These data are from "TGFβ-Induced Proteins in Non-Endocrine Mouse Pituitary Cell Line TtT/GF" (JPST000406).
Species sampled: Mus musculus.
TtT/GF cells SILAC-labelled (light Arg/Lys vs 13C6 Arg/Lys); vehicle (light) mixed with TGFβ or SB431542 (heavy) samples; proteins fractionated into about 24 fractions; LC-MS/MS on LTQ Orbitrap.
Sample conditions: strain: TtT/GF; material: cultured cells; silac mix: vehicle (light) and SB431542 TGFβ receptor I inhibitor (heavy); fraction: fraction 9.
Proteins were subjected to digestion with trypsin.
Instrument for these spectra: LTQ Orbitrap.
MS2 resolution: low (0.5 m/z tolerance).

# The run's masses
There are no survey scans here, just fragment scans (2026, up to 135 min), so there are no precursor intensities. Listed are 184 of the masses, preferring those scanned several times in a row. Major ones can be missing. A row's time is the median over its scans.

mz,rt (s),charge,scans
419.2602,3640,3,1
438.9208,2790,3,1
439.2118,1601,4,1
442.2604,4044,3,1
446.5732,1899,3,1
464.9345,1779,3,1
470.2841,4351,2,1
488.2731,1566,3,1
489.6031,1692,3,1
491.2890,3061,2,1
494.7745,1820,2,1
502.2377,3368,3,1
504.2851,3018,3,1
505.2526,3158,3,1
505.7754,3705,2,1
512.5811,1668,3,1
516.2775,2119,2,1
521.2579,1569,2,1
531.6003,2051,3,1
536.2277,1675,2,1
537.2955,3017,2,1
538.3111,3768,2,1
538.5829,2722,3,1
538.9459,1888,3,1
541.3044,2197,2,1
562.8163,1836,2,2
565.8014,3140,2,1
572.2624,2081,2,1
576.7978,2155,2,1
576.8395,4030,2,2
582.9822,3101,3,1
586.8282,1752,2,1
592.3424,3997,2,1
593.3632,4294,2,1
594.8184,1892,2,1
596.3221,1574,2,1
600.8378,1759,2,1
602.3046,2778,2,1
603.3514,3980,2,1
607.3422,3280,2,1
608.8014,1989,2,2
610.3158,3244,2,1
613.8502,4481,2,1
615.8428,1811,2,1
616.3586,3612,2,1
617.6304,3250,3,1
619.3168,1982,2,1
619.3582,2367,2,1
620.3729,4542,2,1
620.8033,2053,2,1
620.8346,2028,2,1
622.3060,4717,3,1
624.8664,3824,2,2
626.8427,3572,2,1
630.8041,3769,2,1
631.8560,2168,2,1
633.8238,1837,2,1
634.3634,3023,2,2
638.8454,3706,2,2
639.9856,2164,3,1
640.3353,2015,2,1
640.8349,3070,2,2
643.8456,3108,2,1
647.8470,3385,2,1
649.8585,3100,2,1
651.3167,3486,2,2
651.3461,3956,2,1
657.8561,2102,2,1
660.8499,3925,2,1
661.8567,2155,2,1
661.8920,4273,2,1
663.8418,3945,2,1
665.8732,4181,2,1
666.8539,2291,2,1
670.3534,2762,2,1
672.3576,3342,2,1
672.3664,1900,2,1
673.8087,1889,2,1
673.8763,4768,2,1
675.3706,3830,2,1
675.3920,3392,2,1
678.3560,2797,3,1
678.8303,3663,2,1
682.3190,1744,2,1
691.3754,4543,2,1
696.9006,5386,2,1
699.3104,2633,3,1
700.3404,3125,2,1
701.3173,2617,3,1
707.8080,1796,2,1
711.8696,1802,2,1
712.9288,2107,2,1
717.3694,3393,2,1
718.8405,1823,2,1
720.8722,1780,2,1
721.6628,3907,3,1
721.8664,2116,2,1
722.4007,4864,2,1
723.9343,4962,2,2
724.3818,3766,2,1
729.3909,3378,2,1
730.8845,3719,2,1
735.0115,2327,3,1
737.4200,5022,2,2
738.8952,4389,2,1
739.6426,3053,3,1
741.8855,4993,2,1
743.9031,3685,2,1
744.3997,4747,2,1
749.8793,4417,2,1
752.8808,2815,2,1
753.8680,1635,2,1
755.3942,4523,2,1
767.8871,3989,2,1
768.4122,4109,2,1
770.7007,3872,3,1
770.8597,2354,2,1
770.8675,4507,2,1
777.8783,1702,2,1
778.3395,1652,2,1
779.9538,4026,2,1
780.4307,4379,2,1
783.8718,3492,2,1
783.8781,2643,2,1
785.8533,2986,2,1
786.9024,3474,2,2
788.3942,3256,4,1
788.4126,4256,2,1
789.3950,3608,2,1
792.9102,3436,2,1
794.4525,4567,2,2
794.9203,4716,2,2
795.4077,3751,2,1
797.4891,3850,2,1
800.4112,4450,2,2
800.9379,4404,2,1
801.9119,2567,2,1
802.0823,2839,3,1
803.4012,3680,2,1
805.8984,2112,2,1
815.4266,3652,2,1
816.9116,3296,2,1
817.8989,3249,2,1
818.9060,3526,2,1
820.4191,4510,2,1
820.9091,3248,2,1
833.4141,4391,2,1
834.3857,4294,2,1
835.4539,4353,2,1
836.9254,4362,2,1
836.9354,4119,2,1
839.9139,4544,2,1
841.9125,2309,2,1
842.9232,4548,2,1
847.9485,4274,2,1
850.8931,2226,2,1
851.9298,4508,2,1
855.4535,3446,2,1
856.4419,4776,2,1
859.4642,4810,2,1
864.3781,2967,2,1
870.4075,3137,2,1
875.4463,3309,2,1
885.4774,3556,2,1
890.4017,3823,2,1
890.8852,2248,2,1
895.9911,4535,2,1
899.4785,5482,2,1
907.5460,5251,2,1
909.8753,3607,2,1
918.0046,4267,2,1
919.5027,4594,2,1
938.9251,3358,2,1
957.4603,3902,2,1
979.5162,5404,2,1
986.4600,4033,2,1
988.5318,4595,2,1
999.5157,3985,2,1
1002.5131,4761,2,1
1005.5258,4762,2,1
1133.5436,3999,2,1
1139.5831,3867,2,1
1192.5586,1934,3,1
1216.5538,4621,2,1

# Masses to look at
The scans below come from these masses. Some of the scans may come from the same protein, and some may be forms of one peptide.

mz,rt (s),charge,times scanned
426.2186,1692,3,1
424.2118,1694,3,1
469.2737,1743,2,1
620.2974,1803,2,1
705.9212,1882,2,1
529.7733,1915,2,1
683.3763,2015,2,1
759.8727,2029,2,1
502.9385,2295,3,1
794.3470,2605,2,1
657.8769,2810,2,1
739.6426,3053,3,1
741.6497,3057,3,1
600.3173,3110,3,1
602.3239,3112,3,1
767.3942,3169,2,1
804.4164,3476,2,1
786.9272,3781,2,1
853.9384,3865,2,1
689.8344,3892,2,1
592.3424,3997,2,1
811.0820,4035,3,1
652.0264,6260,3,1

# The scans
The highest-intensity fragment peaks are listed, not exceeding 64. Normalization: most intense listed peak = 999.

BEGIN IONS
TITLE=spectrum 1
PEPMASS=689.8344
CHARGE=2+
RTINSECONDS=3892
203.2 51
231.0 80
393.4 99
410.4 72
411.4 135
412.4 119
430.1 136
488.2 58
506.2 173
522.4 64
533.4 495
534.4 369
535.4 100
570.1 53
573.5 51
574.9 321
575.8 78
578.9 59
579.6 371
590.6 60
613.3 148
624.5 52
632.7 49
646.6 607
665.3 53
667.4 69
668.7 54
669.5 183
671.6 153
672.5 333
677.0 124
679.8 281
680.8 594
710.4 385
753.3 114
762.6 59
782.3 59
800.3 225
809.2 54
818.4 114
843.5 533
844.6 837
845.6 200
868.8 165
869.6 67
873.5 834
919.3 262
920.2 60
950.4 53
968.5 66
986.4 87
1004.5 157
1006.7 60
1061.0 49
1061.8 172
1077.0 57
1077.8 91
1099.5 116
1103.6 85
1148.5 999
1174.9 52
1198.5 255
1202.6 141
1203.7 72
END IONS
Proposed peptide: MVSGMYMGELVR(+6)
Est. probability: 99%
Source protein: Hexokinase-1 (Hk1, P17710)
Interpreted peaks:
1148.5 y10
873.5 y7
680.8 p-H2O^2+
710.4 y6
574.9 y10^2+
1198.5 b11
800.3 b7
506.2 b5
1004.5 y8
1099.5 b10
393.4 y3
986.4 b9
968.5 b9-H2O
522.4 y4
782.3 b7-H2O
488.2 b5-H2O
624.5 y11^2+
203.2 a2

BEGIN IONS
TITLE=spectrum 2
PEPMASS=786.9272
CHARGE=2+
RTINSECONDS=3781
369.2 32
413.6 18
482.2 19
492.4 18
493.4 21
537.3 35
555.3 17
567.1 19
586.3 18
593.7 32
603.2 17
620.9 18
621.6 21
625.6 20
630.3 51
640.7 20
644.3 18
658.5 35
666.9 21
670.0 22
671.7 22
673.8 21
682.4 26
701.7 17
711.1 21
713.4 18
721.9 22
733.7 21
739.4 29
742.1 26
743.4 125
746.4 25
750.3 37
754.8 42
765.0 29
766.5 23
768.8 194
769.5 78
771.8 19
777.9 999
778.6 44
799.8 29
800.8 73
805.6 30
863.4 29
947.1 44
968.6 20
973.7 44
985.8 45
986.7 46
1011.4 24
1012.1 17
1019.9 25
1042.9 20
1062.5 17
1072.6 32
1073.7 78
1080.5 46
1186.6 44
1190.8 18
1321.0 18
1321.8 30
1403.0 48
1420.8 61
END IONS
Proposed peptide: EQELSWGLHQIVK(+6)
Est. probability: 99%
Source protein: N-terminal kinase-like protein (Scyl1, Q9EQC5)
Interpreted peaks:
777.9 p-H2O^2+
743.4 y6
1073.7 y9
800.8 y7
1420.8 b12
1080.5 b9
986.7 y8
658.5 y11^2+
369.2 b3-H2O
1321.8 b11
493.4 y4
968.6 y8-H2O

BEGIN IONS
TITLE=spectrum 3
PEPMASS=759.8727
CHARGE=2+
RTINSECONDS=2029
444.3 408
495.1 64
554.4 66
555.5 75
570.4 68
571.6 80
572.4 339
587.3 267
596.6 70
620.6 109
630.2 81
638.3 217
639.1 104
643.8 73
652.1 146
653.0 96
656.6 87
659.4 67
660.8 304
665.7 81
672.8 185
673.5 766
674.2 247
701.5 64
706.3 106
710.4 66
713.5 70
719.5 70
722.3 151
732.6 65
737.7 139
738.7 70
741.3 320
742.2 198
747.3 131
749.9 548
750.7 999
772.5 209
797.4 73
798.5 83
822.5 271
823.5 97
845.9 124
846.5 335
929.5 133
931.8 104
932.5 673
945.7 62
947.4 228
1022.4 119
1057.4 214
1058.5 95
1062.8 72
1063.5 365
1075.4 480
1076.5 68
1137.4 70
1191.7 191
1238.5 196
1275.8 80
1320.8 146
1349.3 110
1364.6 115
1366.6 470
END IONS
Proposed peptide: VVEQMC(cam)VTQYQK(+6)
Est. probability: 99%
Source protein: Major prion protein (Prnp, P04925)
Interpreted peaks:
750.7 p-H2O^2+
673.5 y5
932.5 y7
1075.4 b9
1366.6 b11
444.3 y3
1063.5 y8
572.4 y4
846.5 b7
660.8 y10^2+
587.3 b5
947.4 b8
1057.4 b9-H2O
772.5 y6
1238.5 b10
1191.7 y9
1320.8 y10
929.5 b8-H2O
747.3 b6
555.5 y4-NH3
596.6 y9^2+
719.5 a6
570.4 b5-NH3
1076.5 b9 iso1
710.4 y11^2+
554.4 y4-H2O
701.5 y11-H2O^2+

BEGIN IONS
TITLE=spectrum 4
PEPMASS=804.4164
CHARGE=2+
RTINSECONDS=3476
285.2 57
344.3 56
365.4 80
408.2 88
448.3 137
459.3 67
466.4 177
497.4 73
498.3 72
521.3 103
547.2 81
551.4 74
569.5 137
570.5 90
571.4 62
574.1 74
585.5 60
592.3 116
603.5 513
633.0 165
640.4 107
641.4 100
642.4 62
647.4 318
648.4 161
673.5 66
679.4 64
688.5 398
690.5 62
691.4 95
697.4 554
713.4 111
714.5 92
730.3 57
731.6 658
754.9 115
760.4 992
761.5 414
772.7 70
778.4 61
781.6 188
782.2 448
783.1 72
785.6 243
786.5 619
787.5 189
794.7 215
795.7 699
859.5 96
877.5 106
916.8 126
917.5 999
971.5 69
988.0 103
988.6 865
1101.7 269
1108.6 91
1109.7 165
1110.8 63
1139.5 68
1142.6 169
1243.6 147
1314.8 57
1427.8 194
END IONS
Proposed peptide: VDEYLAWQHTALR(+6)
Est. probability: 99%
Source protein: glutathione transferase (Gm20441, G3UYJ7)
Interpreted peaks:
917.5 y7
988.6 y8
795.7 p-H2O^2+
731.6 y6
697.4 y11^2+
603.5 y5
688.5 y11-H2O^2+
1101.7 y9
1427.8 b12
466.4 y4
1142.6 b9
633.0 y10^2+
1243.6 b10
448.3 y4-H2O
754.9 y12^2+
877.5 b7
859.5 b7-H2O
691.4 b6
365.4 y3
551.4 y9^2+
971.5 y8-NH3
459.3 y7^2+
673.5 b6-H2O
585.5 y5-H2O
1314.8 b11
344.3 b3

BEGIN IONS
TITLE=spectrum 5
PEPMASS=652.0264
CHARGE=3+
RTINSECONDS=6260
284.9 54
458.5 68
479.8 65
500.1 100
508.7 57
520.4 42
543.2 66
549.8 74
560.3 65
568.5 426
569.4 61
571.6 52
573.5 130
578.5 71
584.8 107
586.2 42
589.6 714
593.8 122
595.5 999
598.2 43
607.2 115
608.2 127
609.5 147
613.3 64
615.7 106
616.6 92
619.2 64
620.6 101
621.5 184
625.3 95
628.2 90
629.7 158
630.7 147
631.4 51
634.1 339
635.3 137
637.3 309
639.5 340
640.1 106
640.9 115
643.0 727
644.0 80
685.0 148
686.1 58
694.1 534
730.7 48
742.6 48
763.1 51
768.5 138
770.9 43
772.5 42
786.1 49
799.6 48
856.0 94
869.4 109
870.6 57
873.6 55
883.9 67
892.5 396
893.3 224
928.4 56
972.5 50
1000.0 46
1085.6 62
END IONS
Proposed peptide: VAPDEHPILLTEAPLNPK
Est. probability: 20%
Competing matches: VAPEEHPVLLTEAPLNPK (confidence 20%)
More than one sequence is compatible with the scan.
Source protein: Beta-actin-like protein 2 (Actbl2, Q8BFZ3), if the peptide is right
Interpreted peaks, taking the likeliest candidate:
595.5 y16^3+
694.1 b13^2+
568.5 y5
892.5 y16^2+
639.5 y6
621.5 y6-H2O or a6
685.0 b13-H2O^2+
768.5 y7
593.8 b11^2+
869.4 y8
584.8 b11-H2O^2+
856.0 b16^2+
1085.6 b10
569.4 y5 iso1
870.6 y8 iso1
284.9 y5^2+
631.4 b6-H2O
972.5 b9
742.6 b14^2+

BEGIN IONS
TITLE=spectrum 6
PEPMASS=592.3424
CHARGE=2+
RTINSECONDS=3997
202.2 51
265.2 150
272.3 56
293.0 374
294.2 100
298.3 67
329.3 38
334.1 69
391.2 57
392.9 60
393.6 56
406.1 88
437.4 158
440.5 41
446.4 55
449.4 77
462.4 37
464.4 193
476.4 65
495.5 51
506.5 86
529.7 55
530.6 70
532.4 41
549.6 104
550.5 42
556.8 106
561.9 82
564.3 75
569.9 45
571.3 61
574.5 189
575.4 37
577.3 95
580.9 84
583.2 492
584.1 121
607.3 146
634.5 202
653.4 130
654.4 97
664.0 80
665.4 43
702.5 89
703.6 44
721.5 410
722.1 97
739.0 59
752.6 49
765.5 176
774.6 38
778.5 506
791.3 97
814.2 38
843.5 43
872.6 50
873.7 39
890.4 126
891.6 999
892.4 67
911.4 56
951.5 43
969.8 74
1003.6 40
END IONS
Proposed peptide: YELGSGLAVLR(+6)
Est. probability: 99%
Source protein: Basement membrane-specific heparan sulfate proteoglycan core protein (Hspg2, Q05793)
Interpreted peaks:
891.6 y9
778.5 y8
583.2 p-H2O^2+
721.5 y7
293.0 b2
634.5 y6
464.4 y4
437.4 y9-H2O^2+
265.2 a2
607.3 b6
890.4 b9
294.2 y2
791.3 b8
577.3 y5
406.1 b3

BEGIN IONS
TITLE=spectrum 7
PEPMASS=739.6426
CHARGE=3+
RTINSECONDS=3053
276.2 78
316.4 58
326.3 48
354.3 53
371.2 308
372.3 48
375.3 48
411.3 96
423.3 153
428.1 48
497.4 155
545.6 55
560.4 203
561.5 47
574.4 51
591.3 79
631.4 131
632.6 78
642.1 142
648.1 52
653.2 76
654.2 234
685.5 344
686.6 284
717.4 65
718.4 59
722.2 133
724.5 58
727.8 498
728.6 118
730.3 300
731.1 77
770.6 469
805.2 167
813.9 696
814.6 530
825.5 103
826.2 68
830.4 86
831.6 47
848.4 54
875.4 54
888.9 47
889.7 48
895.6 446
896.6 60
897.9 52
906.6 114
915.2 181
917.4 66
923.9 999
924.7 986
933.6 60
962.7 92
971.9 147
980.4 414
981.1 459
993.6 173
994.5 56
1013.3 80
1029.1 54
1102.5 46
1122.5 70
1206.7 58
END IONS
Proposed peptide: C(cam)PIGYSGLSC(cam)ESC(cam)DAHFTR
Est. probability: 99%
Source protein: Basement membrane-specific heparan sulfate proteoglycan core protein (Hspg2, Q05793)
Interpreted peaks:
923.9 y16^2+
813.9 y14^2+
770.6 y13^2+
895.6 y15^2+
980.4 y17^2+
685.5 y11^2+
371.2 b3
654.2 y17^3+
560.4 y4
993.6 y8
497.4 y8^2+
423.3 y3
642.1 y10^2+
631.4 y5
906.6 y7
962.7 b17-H2O^2+
830.4 b8-H2O
591.3 b5
276.2 y2
1122.5 y9
917.4 b9-H2O
717.4 b7-H2O
1206.7 b11-H2O
316.4 y5^2+
994.5 y8 iso1
1029.1 y18^2+
848.4 b8
897.9 b16^2+
372.3 b3 iso1
831.6 b8-H2O iso1
561.5 y4 iso1
888.9 b16-H2O^2+

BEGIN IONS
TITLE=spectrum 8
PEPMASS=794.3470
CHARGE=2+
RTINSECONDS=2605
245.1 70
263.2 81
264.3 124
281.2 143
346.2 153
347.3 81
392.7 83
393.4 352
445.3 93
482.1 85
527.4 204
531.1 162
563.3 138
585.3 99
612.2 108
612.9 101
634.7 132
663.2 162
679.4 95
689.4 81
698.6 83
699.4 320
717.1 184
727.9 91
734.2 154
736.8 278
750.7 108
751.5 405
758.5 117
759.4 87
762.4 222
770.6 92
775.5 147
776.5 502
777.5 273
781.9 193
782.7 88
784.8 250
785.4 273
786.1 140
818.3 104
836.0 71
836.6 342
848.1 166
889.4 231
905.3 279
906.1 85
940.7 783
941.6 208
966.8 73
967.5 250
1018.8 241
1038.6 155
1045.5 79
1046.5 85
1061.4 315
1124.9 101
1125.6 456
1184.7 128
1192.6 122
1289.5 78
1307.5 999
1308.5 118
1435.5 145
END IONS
Proposed peptide: DFTVSAMHGDMDQK(+6)
Est. probability: 99%
Source protein: Eukaryotic initiation factor 4A-I (Eif4a1, P60843)
Interpreted peaks:
1307.5 b12
1125.6 y10
836.6 y7
699.4 y6
1061.4 b10
785.4 p-H2O^2+
967.5 y8
889.4 b8
527.4 y4
1038.6 y9
346.2 b3-H2O
1435.5 b13
281.2 y2
563.3 y10^2+
264.3 y2-NH3
1192.6 b11
1308.5 b12 iso1
612.9 y11^2+
445.3 b4-H2O
263.2 b2
1289.5 b12-H2O
245.1 b2-H2O

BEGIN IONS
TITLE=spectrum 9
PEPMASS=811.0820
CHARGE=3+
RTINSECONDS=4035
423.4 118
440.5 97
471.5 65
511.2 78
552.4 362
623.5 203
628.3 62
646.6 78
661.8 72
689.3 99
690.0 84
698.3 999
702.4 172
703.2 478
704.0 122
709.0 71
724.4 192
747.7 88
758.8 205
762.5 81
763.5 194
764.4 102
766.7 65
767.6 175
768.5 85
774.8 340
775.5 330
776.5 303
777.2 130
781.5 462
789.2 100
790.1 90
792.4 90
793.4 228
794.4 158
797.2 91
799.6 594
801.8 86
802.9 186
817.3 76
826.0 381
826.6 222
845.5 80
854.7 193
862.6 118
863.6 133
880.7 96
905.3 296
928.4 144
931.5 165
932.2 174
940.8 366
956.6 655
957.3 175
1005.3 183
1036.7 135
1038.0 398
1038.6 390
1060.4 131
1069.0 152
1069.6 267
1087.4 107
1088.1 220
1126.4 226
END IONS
Proposed peptide: STEPC(cam)AHLLVSSIGVVGTAEQNR(+6)
Est. probability: 99%
Source protein: glutathione transferase (Gm20441, G3UYJ7)
Interpreted peaks:
698.3 b13^2+
781.5 y7
826.0 b16^2+
940.8 b19^2+
552.4 y4
905.3 b18^2+
1126.4 b22^2+
623.5 y5
763.5 y7-H2O
854.7 b17^2+
724.4 y6
1005.3 b20^2+
1069.0 b21^2+
1036.7 y10
423.4 y3
764.4 y7-H2O iso1
880.7 y8
845.5 b17-H2O^2+
646.6 b6
628.3 b6-H2O

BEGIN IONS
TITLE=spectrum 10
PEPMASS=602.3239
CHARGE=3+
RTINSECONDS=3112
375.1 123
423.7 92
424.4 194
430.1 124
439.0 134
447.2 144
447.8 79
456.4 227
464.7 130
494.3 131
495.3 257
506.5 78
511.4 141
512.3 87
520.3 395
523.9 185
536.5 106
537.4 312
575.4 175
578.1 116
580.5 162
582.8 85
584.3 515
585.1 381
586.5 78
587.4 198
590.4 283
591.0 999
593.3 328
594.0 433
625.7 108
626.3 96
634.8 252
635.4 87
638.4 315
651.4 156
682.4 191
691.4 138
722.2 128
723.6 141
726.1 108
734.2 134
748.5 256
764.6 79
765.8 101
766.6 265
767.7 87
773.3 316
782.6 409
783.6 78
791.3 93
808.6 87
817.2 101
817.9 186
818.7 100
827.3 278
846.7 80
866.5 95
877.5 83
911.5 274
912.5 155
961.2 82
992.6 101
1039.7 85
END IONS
Proposed peptide: TAIHEVMEQQTISIAK(+6)
Est. probability: 99%
Source protein: DNA replication licensing factor MCM7 (Mcm7, Q61881)
Interpreted peaks:
584.3 b10^2+
782.6 b14-H2O^2+ or b7
520.3 b9^2+
638.4 y6
537.4 y5
911.5 b8
766.6 y7
748.5 y7-H2O
634.8 b11^2+
456.4 b8^2+
424.4 y4
651.4 b6
912.5 b8 iso1
691.4 b12^2+
578.1 y10^2+
817.2 y14^2+
767.7 y7 iso1
1039.7 b9

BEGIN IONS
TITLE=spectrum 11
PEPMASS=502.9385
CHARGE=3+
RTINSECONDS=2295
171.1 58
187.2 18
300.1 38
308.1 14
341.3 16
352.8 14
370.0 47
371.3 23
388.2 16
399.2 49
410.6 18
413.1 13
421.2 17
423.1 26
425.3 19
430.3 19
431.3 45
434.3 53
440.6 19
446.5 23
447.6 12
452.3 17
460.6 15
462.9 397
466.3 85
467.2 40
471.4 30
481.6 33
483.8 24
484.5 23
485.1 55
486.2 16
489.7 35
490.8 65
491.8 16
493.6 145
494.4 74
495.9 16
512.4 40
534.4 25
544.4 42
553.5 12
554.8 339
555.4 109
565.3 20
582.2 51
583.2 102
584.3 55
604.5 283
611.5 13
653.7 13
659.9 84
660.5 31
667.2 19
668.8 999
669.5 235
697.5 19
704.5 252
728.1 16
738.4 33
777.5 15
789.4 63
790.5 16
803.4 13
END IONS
Proposed peptide: VAEVLAGEGHLYSR(+6)
Est. probability: 99%
Source protein: Fatty acid synthase (Fasn, P19096)
Interpreted peaks:
668.8 y12^2+
462.9 y8^2+
554.8 y10^2+
604.5 y11^2+
704.5 y13^2+
583.2 b6
659.9 y12-H2O^2+
171.1 b2
434.3 y7^2+
399.2 b4
431.3 y3
544.4 y4
512.4 b5
300.1 b3
738.4 y6

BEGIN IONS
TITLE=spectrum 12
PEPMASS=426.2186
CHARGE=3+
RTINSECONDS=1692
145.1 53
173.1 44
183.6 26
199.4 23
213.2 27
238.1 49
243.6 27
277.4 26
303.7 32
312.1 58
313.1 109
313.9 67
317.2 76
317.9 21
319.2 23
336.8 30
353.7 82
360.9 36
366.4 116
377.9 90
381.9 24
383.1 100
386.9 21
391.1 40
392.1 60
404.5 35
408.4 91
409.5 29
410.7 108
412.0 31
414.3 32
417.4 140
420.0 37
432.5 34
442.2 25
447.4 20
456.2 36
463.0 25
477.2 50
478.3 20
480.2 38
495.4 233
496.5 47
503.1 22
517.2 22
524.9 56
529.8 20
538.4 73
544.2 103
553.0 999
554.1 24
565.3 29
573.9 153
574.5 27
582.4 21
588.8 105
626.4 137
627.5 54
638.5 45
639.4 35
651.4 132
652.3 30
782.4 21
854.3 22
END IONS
Proposed peptide: TAIHEVMEQGR(+6)
Est. probability: 99%
Source protein: DNA replication licensing factor MCM3 (Mcm3, P25206)
Interpreted peaks:
553.0 y9^2+
495.4 y4
626.4 y5
651.4 b6
366.4 y3
588.8 y10^2+
544.2 y9-H2O^2+ or y9-NH3^2+
383.1 b7-H2O^2+
313.9 y5^2+
627.5 y5 iso1
238.1 y2
173.1 b2
652.3 b6 iso1
782.4 b7

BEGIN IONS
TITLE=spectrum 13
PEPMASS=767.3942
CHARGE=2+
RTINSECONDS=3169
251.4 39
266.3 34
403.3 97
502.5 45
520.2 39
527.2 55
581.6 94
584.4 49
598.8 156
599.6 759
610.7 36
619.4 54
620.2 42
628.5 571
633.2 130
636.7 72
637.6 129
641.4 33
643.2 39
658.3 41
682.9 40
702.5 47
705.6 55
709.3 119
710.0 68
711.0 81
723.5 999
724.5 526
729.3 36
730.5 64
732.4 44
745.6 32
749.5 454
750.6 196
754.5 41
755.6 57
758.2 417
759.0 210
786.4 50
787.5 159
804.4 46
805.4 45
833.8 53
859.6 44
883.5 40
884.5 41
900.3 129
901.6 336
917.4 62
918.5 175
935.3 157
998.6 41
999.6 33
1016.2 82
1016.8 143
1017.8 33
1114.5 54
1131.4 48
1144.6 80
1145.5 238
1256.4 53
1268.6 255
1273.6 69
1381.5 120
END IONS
Proposed peptide: LFQEDNGMPVHLK(+6)
Est. probability: 99%
Source protein: Cytochrome c oxidase subunit 7A2, mitochondrial (Cox7a2, P48771)
Interpreted peaks:
599.6 y5
628.5 y11-H2O^2+
758.2 p-H2O^2+
901.6 y8
1268.6 b11
1145.5 y10
918.5 b8-NH3
787.5 y7
935.3 b8
633.2 b5
637.6 y11^2+
1381.5 b12
403.3 y3
711.0 y12^2+
1273.6 y11
730.5 y6
917.4 b8-H2O
1114.5 b10-NH3
786.4 b7-H2O
1131.4 b10
804.4 b7
502.5 y4
884.5 y8-NH3
998.6 y9-H2O
883.5 y8-H2O
729.3 b6-H2O
266.3 y2

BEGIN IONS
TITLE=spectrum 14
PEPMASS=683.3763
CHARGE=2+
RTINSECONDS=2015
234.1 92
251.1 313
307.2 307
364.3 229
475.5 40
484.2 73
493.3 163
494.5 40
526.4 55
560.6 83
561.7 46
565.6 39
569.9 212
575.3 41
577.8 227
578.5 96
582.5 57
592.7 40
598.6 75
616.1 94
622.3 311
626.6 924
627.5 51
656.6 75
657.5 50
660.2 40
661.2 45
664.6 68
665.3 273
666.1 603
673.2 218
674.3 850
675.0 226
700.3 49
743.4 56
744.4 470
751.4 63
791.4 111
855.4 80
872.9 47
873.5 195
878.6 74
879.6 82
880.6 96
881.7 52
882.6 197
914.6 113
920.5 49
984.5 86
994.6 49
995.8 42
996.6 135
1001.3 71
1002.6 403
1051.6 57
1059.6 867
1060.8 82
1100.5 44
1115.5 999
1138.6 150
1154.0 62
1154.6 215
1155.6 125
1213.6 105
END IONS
Proposed peptide: LHLEEPSGPVPGK(+6)
Est. probability: 99%
Source protein: Receptor-interacting serine/threonine-protein kinase 3 (Ripk3, Q9QZL0)
Interpreted peaks:
1115.5 y11
626.6 y12^2+
1059.6 b10
674.3 p-H2O^2+
744.4 y8
1002.6 y10
251.1 b2
622.3 b5
307.2 y3
364.3 b3
873.5 y9
493.3 b4
1138.6 b11-H2O
1213.6 b12
234.1 b2-NH3
984.5 y10-H2O
855.4 y9-H2O
494.5 b4 iso1

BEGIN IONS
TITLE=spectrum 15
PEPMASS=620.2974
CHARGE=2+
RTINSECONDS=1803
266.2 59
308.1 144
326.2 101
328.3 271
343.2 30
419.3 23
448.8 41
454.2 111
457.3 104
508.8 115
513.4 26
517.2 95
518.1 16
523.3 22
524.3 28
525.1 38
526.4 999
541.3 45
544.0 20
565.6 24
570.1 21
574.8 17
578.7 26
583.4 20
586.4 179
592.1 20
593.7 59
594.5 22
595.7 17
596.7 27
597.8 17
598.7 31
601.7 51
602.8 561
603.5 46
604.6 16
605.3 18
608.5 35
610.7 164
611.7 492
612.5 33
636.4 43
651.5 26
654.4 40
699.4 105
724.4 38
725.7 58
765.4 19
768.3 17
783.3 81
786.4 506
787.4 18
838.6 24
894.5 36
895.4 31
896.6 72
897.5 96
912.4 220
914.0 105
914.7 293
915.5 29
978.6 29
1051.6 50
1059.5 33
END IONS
Proposed peptide: GMHQSIEEFR(+6)
Est. probability: 99%
Source protein: Plectin (Plec, Q9QXS1)
Interpreted peaks:
526.4 y8^2+
786.4 y6
611.7 p-H2O^2+
914.7 y7
328.3 y2
912.4 b8
586.4 y4
308.1 b3-H2O
454.2 b4
699.4 y5
457.3 y3
326.2 b3
897.5 y7-NH3
783.3 b7
896.6 y7-H2O
1051.6 y8
541.3 b5
636.4 b6-H2O
654.4 b6
894.5 b8-H2O
1059.5 b9
915.5 y7 iso1
524.3 b5-NH3
523.3 b5-H2O
765.4 b7-H2O
787.4 y6 iso1

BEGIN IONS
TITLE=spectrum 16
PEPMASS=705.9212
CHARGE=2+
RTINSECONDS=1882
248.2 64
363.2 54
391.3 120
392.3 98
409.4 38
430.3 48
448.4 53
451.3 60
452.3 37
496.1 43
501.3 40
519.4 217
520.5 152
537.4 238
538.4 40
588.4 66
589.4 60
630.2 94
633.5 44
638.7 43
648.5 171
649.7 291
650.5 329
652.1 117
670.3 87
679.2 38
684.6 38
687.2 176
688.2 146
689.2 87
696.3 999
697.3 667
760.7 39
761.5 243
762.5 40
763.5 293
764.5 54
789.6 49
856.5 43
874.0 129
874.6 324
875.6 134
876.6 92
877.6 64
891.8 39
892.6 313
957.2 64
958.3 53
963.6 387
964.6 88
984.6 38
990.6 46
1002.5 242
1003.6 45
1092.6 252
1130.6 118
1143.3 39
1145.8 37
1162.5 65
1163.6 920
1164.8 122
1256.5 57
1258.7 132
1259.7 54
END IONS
Proposed peptide: LK(+6)AEAELLQQQK(+6)
Est. probability: 99%
Source protein: Plectin (Plec, Q9QXS1)
Interpreted peaks:
1163.6 y10
963.6 y8
650.5 y5
874.6 b8
892.6 y7
763.5 y6
649.7 y11^2+
1092.6 y9
761.5 b7
1002.5 b9
537.4 y4
519.4 b5
648.5 b6
875.6 b8 iso1
1258.7 b11
1164.8 y10 iso1
391.3 y3-H2O
1130.6 b10
964.6 y8 iso1
248.2 b2
764.5 y6 iso1
1259.7 b11 iso1
448.4 b4
430.3 b4-H2O
1003.6 b9 iso1
633.5 y5-NH3
856.5 b8-H2O
501.3 b5-H2O
762.5 b7 iso1
538.4 y4 iso1
409.4 y3
984.6 b9-H2O

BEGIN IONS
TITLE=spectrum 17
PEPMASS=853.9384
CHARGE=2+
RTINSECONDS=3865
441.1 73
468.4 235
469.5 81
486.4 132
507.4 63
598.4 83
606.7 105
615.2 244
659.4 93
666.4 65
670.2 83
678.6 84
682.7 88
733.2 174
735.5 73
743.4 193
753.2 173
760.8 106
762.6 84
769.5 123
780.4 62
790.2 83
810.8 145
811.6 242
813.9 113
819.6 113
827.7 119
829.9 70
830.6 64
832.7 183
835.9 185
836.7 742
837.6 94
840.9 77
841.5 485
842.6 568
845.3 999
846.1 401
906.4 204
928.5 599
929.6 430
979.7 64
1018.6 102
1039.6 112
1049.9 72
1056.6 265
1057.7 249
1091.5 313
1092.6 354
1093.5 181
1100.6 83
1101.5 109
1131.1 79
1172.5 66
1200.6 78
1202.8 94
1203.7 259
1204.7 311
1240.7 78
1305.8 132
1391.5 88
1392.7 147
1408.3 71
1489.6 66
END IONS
Proposed peptide: TTLSTFQSPEFSVTR(+6)
Est. probability: 99%
Source protein: Sorting nexin-5 (Snx5, Q9D8U8)
Interpreted peaks:
845.3 p-H2O^2+
928.5 y8
841.5 y7
929.6 y8 iso1
1092.6 b10
1056.6 y9
1203.7 y10
468.4 y4
1093.5 b10 iso1
753.2 y13^2+
486.4 b5-H2O
1039.6 y9-NH3
598.4 y5-NH3
469.5 y4 iso1

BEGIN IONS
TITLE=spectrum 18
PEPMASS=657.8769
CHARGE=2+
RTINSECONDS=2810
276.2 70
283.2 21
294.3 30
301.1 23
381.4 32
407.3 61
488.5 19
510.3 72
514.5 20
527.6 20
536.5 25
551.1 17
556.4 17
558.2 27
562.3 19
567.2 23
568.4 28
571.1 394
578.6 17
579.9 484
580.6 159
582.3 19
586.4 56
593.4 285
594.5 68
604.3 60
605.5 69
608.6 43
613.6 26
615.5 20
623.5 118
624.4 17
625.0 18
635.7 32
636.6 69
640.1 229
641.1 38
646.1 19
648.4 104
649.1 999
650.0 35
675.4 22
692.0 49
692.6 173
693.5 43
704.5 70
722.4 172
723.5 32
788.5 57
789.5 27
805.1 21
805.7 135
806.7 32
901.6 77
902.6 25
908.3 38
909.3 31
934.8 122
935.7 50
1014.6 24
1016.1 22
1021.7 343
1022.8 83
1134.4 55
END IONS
Proposed peptide: SKHLLLESLM(ox)K
Est. probability: 30%
Source protein: RIKEN cDNA 4930407I10 gene (4930407I10Rik, D3Z5T8), if the peptide is right
Interpreted peaks:
649.1 p-H2O^2+
1021.7 b9
692.6 b6
623.5 y5
1022.8 b9 iso1
276.2 y2-H2O
407.3 y3
693.5 b6 iso1
294.3 y2
624.4 y5 iso1

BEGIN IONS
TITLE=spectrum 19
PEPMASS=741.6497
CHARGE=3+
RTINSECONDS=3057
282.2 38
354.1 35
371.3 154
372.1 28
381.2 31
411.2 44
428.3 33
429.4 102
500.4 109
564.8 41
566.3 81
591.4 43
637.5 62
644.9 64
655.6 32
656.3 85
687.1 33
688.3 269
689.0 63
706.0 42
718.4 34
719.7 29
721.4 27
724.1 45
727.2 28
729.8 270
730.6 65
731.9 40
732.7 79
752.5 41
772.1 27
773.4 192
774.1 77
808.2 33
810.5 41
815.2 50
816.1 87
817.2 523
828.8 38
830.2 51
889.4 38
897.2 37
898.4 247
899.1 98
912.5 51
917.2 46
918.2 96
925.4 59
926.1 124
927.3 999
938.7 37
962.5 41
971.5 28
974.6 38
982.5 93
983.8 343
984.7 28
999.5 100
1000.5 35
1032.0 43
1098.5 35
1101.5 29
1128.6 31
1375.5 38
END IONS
Against scan 7, this peptide measures about 6.02 Da heavier. Shared peaks include scan 7's b3 and b5. Moved by the same mass: scan 7's y2 to 282.2, y3 to 429.4, y4 to 566.3, y5 to 637.5, y7 to 912.5.
Proposed peptide: C(cam)PIGYSGLSC(cam)ESC(cam)DAHFTR(+6)
Est. probability: 99%
Source protein: Basement membrane-specific heparan sulfate proteoglycan core protein (Hspg2, Q05793)
Interpreted peaks:
927.3 y16^2+
817.2 y14^2+
983.8 y17^2+
688.3 y11^2+
773.4 y13^2+
371.3 b3
500.4 y8^2+
429.4 y3
999.5 y8
918.2 y16-H2O^2+
982.5 y8-NH3
656.3 b12^2+ or y17^3+
566.3 y4
644.9 y10^2+
637.5 y5
912.5 y7
591.4 b5
1032.0 y18^2+
752.5 y6
564.8 y9^2+
962.5 b17-H2O^2+
1375.5 y11
282.2 y2
1000.5 y8 iso1
428.3 b4
1128.6 y9
372.1 b3 iso1
971.5 b17^2+

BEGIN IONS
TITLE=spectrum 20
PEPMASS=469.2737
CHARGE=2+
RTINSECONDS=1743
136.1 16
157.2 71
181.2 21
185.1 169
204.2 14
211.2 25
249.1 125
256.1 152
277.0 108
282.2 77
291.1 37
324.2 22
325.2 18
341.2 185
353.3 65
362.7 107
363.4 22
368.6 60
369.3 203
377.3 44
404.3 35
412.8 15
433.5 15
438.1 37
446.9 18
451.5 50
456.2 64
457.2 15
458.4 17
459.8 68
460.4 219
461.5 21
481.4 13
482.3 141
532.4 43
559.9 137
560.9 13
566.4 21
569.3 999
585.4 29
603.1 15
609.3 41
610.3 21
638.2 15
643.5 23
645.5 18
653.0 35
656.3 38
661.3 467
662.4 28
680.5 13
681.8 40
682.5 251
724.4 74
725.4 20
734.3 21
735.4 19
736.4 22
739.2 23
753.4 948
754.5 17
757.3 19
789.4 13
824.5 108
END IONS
Proposed peptide: LAAISEATR(+6)
Est. probability: 99%
Source protein: Plectin (Plec, Q9QXS1)
Interpreted peaks:
569.3 y5
753.4 y7
682.5 y6
460.4 p-H2O^2+
369.3 b4
185.1 b2
256.1 b3
482.3 y4
824.5 y8
282.2 y2
157.2 a2
353.3 y3
456.2 b5
377.3 y7^2+
656.3 b7
585.4 b6
736.4 y7-NH3
181.2 y1
754.5 y7 iso1
457.2 b5 iso1

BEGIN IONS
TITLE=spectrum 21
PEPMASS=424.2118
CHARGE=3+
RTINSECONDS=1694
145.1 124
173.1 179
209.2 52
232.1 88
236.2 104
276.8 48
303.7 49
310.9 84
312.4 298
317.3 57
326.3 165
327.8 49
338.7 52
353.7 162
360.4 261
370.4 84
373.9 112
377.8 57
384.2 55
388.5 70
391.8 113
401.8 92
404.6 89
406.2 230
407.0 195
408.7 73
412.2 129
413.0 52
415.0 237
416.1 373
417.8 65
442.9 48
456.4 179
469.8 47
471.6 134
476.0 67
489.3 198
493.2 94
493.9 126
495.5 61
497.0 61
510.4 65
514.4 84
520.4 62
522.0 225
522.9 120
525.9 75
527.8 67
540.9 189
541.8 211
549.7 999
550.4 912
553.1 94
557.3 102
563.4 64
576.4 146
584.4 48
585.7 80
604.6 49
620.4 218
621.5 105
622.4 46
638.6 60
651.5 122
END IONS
Relative to scan 12, the neutral mass is about 6.02 Da lighter. Shared peaks include scan 12's b2 and b6. Moved by the same mass, divided by the ion's charge: scan 12's y2 to 232.1, y4 to 489.3, y5 to 620.4, y5^2+ to 310.9, y9^2+ to 549.7.
Proposed peptide: TAIHEVMEQGR
Est. probability: 99%
Source protein: DNA replication licensing factor MCM3 (Mcm3, P25206)
Interpreted peaks:
549.7 y9^2+
360.4 y3 or y6^2+
620.4 y5
489.3 y4
173.1 b2
456.4 b8^2+
326.3 b6^2+
145.1 a2
651.5 b6
391.8 b7^2+
621.5 y5 iso1
232.1 y2
310.9 y5^2+
585.7 y10^2+
520.4 b9^2+
276.8 b5^2+

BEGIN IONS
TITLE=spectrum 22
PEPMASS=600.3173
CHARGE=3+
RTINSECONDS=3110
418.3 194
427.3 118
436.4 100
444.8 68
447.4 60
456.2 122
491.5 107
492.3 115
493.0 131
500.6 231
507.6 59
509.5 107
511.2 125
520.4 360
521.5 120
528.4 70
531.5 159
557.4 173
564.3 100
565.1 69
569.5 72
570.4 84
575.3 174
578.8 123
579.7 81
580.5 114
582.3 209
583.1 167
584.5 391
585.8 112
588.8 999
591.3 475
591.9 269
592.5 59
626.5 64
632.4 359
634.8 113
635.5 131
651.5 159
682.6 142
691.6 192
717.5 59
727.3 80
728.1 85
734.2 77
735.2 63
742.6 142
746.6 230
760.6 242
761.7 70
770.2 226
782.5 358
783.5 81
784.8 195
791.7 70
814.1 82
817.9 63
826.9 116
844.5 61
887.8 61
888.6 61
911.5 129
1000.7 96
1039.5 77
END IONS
Relative to scan 10, this peptide measures about 6.02 Da lighter. The peaks in common include that scan's b6, b8, b9, b9^2+, b10^2+ and b12^2+. Moved by the same mass, divided by the ion's charge: scan 10's y4 to 418.3, y5 to 531.5, y6 to 632.4, y7 to 760.6, y14^2+ to 814.1.
Proposed peptide: TAIHEVMEQQTISIAK
Est. probability: 99%
Source protein: DNA replication licensing factor MCM7 (Mcm7, Q61881)
Interpreted peaks:
584.5 b10^2+
520.4 b9^2+
632.4 y6
782.5 b7
760.6 y7
418.3 y4
691.6 b12^2+
651.5 b6
531.5 y5
682.6 b12-H2O^2+
911.5 b8
509.5 y9^2+
1000.7 y9-NH3
814.1 y14^2+
783.5 b7 iso1
1039.5 b9
791.7 b14^2+
761.7 y7 iso1
444.8 y8^2+
447.4 b8-H2O^2+

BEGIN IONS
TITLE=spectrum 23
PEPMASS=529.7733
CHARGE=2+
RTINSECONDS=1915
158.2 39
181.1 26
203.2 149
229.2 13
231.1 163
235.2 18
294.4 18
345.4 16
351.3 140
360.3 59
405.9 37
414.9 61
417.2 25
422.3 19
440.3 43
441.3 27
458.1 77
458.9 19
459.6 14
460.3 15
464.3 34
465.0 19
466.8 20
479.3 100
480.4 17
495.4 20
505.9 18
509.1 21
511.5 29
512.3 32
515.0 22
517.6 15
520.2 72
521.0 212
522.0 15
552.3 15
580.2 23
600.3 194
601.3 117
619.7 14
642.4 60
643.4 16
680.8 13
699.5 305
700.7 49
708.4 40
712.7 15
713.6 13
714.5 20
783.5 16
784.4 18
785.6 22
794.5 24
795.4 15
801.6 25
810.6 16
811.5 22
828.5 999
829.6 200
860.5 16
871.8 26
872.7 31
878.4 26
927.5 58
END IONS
Proposed peptide: MVEGYQGLR(+6)
Est. probability: 99%
Source protein: Plectin (Plec, Q9QXS1)
Interpreted peaks:
828.5 y7
699.5 y6
521.0 p-H2O^2+
829.6 y7 iso1
231.1 b2
203.2 a2
351.3 y3
479.3 y4
414.9 y7^2+
642.4 y5
360.3 b3
927.5 y8
700.7 y6 iso1
708.4 b6
464.3 y8^2+
878.4 b8
181.1 y1
417.2 b4
580.2 b5
811.5 y7-NH3
480.4 y4 iso1
643.4 y5 iso1

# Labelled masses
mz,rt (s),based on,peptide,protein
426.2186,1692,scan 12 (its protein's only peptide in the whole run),TAIHEVMEQGR(+6),Mcm3 (rests on one peptide)
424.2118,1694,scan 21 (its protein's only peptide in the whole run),TAIHEVMEQGR,Mcm3 (rests on one peptide)
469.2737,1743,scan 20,LAAISEATR(+6),Plec
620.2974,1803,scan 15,GMHQSIEEFR(+6),Plec
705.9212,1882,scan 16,LK(+6)AEAELLQQQK(+6),Plec
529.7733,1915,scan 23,MVEGYQGLR(+6),Plec
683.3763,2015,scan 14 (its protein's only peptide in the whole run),LHLEEPSGPVPGK(+6),Ripk3 (rests on one peptide)
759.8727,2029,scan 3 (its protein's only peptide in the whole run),VVEQMC(cam)VTQYQK(+6),Prnp (rests on one peptide)
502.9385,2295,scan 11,VAEVLAGEGHLYSR(+6),Fasn
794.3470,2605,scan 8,DFTVSAMHGDMDQK(+6),Eif4a1
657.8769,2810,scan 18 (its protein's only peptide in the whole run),SKHLLLESLM(ox)K (only a guess),"RIKEN cDNA 4930407I10 gene (D3Z5T8), if the peptide is right (rests on one peptide)"
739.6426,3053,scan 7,C(cam)PIGYSGLSC(cam)ESC(cam)DAHFTR,Hspg2
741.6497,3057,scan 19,C(cam)PIGYSGLSC(cam)ESC(cam)DAHFTR(+6),Hspg2
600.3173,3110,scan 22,TAIHEVMEQQTISIAK,Mcm7
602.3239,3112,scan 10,TAIHEVMEQQTISIAK(+6),Mcm7
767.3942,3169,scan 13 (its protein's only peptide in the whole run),LFQEDNGMPVHLK(+6),Cox7a2 (rests on one peptide)
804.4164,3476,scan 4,VDEYLAWQHTALR(+6),glutathione transferase (G3UYJ7)
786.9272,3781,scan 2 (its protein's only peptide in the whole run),EQELSWGLHQIVK(+6),Scyl1 (rests on one peptide)
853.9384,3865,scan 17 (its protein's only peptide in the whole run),TTLSTFQSPEFSVTR(+6),Snx5 (rests on one peptide)
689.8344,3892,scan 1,MVSGMYMGELVR(+6),Hk1
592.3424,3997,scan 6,YELGSGLAVLR(+6),Hspg2
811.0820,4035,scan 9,STEPC(cam)AHLLVSSIGVVGTAEQNR(+6),glutathione transferase (G3UYJ7)
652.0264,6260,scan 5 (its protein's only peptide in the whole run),VAPDEHPILLTEAPLNPK (only a guess),"Actbl2, if the peptide is right (rests on one peptide)"

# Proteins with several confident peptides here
- Scans 4 and 9: 2 peptides of glutathione transferase (Gm20441, G3UYJ7). These scans cover residues 94-106 and 192-214 of its 252 residues.
- Scans 6, 7 and 19: 2 peptides of Basement membrane-specific heparan sulfate proteoglycan core protein (Hspg2, Q05793). These scans cover residues 733-751 and 3310-3320 of its 3707 residues.
- Scans 15, 16, 20 and 23: 4 peptides of Plectin (Plec, Q9QXS1). These scans cover residues 319-327, 705-714, 1984-1992 and 2470-2481 of its 4691 residues.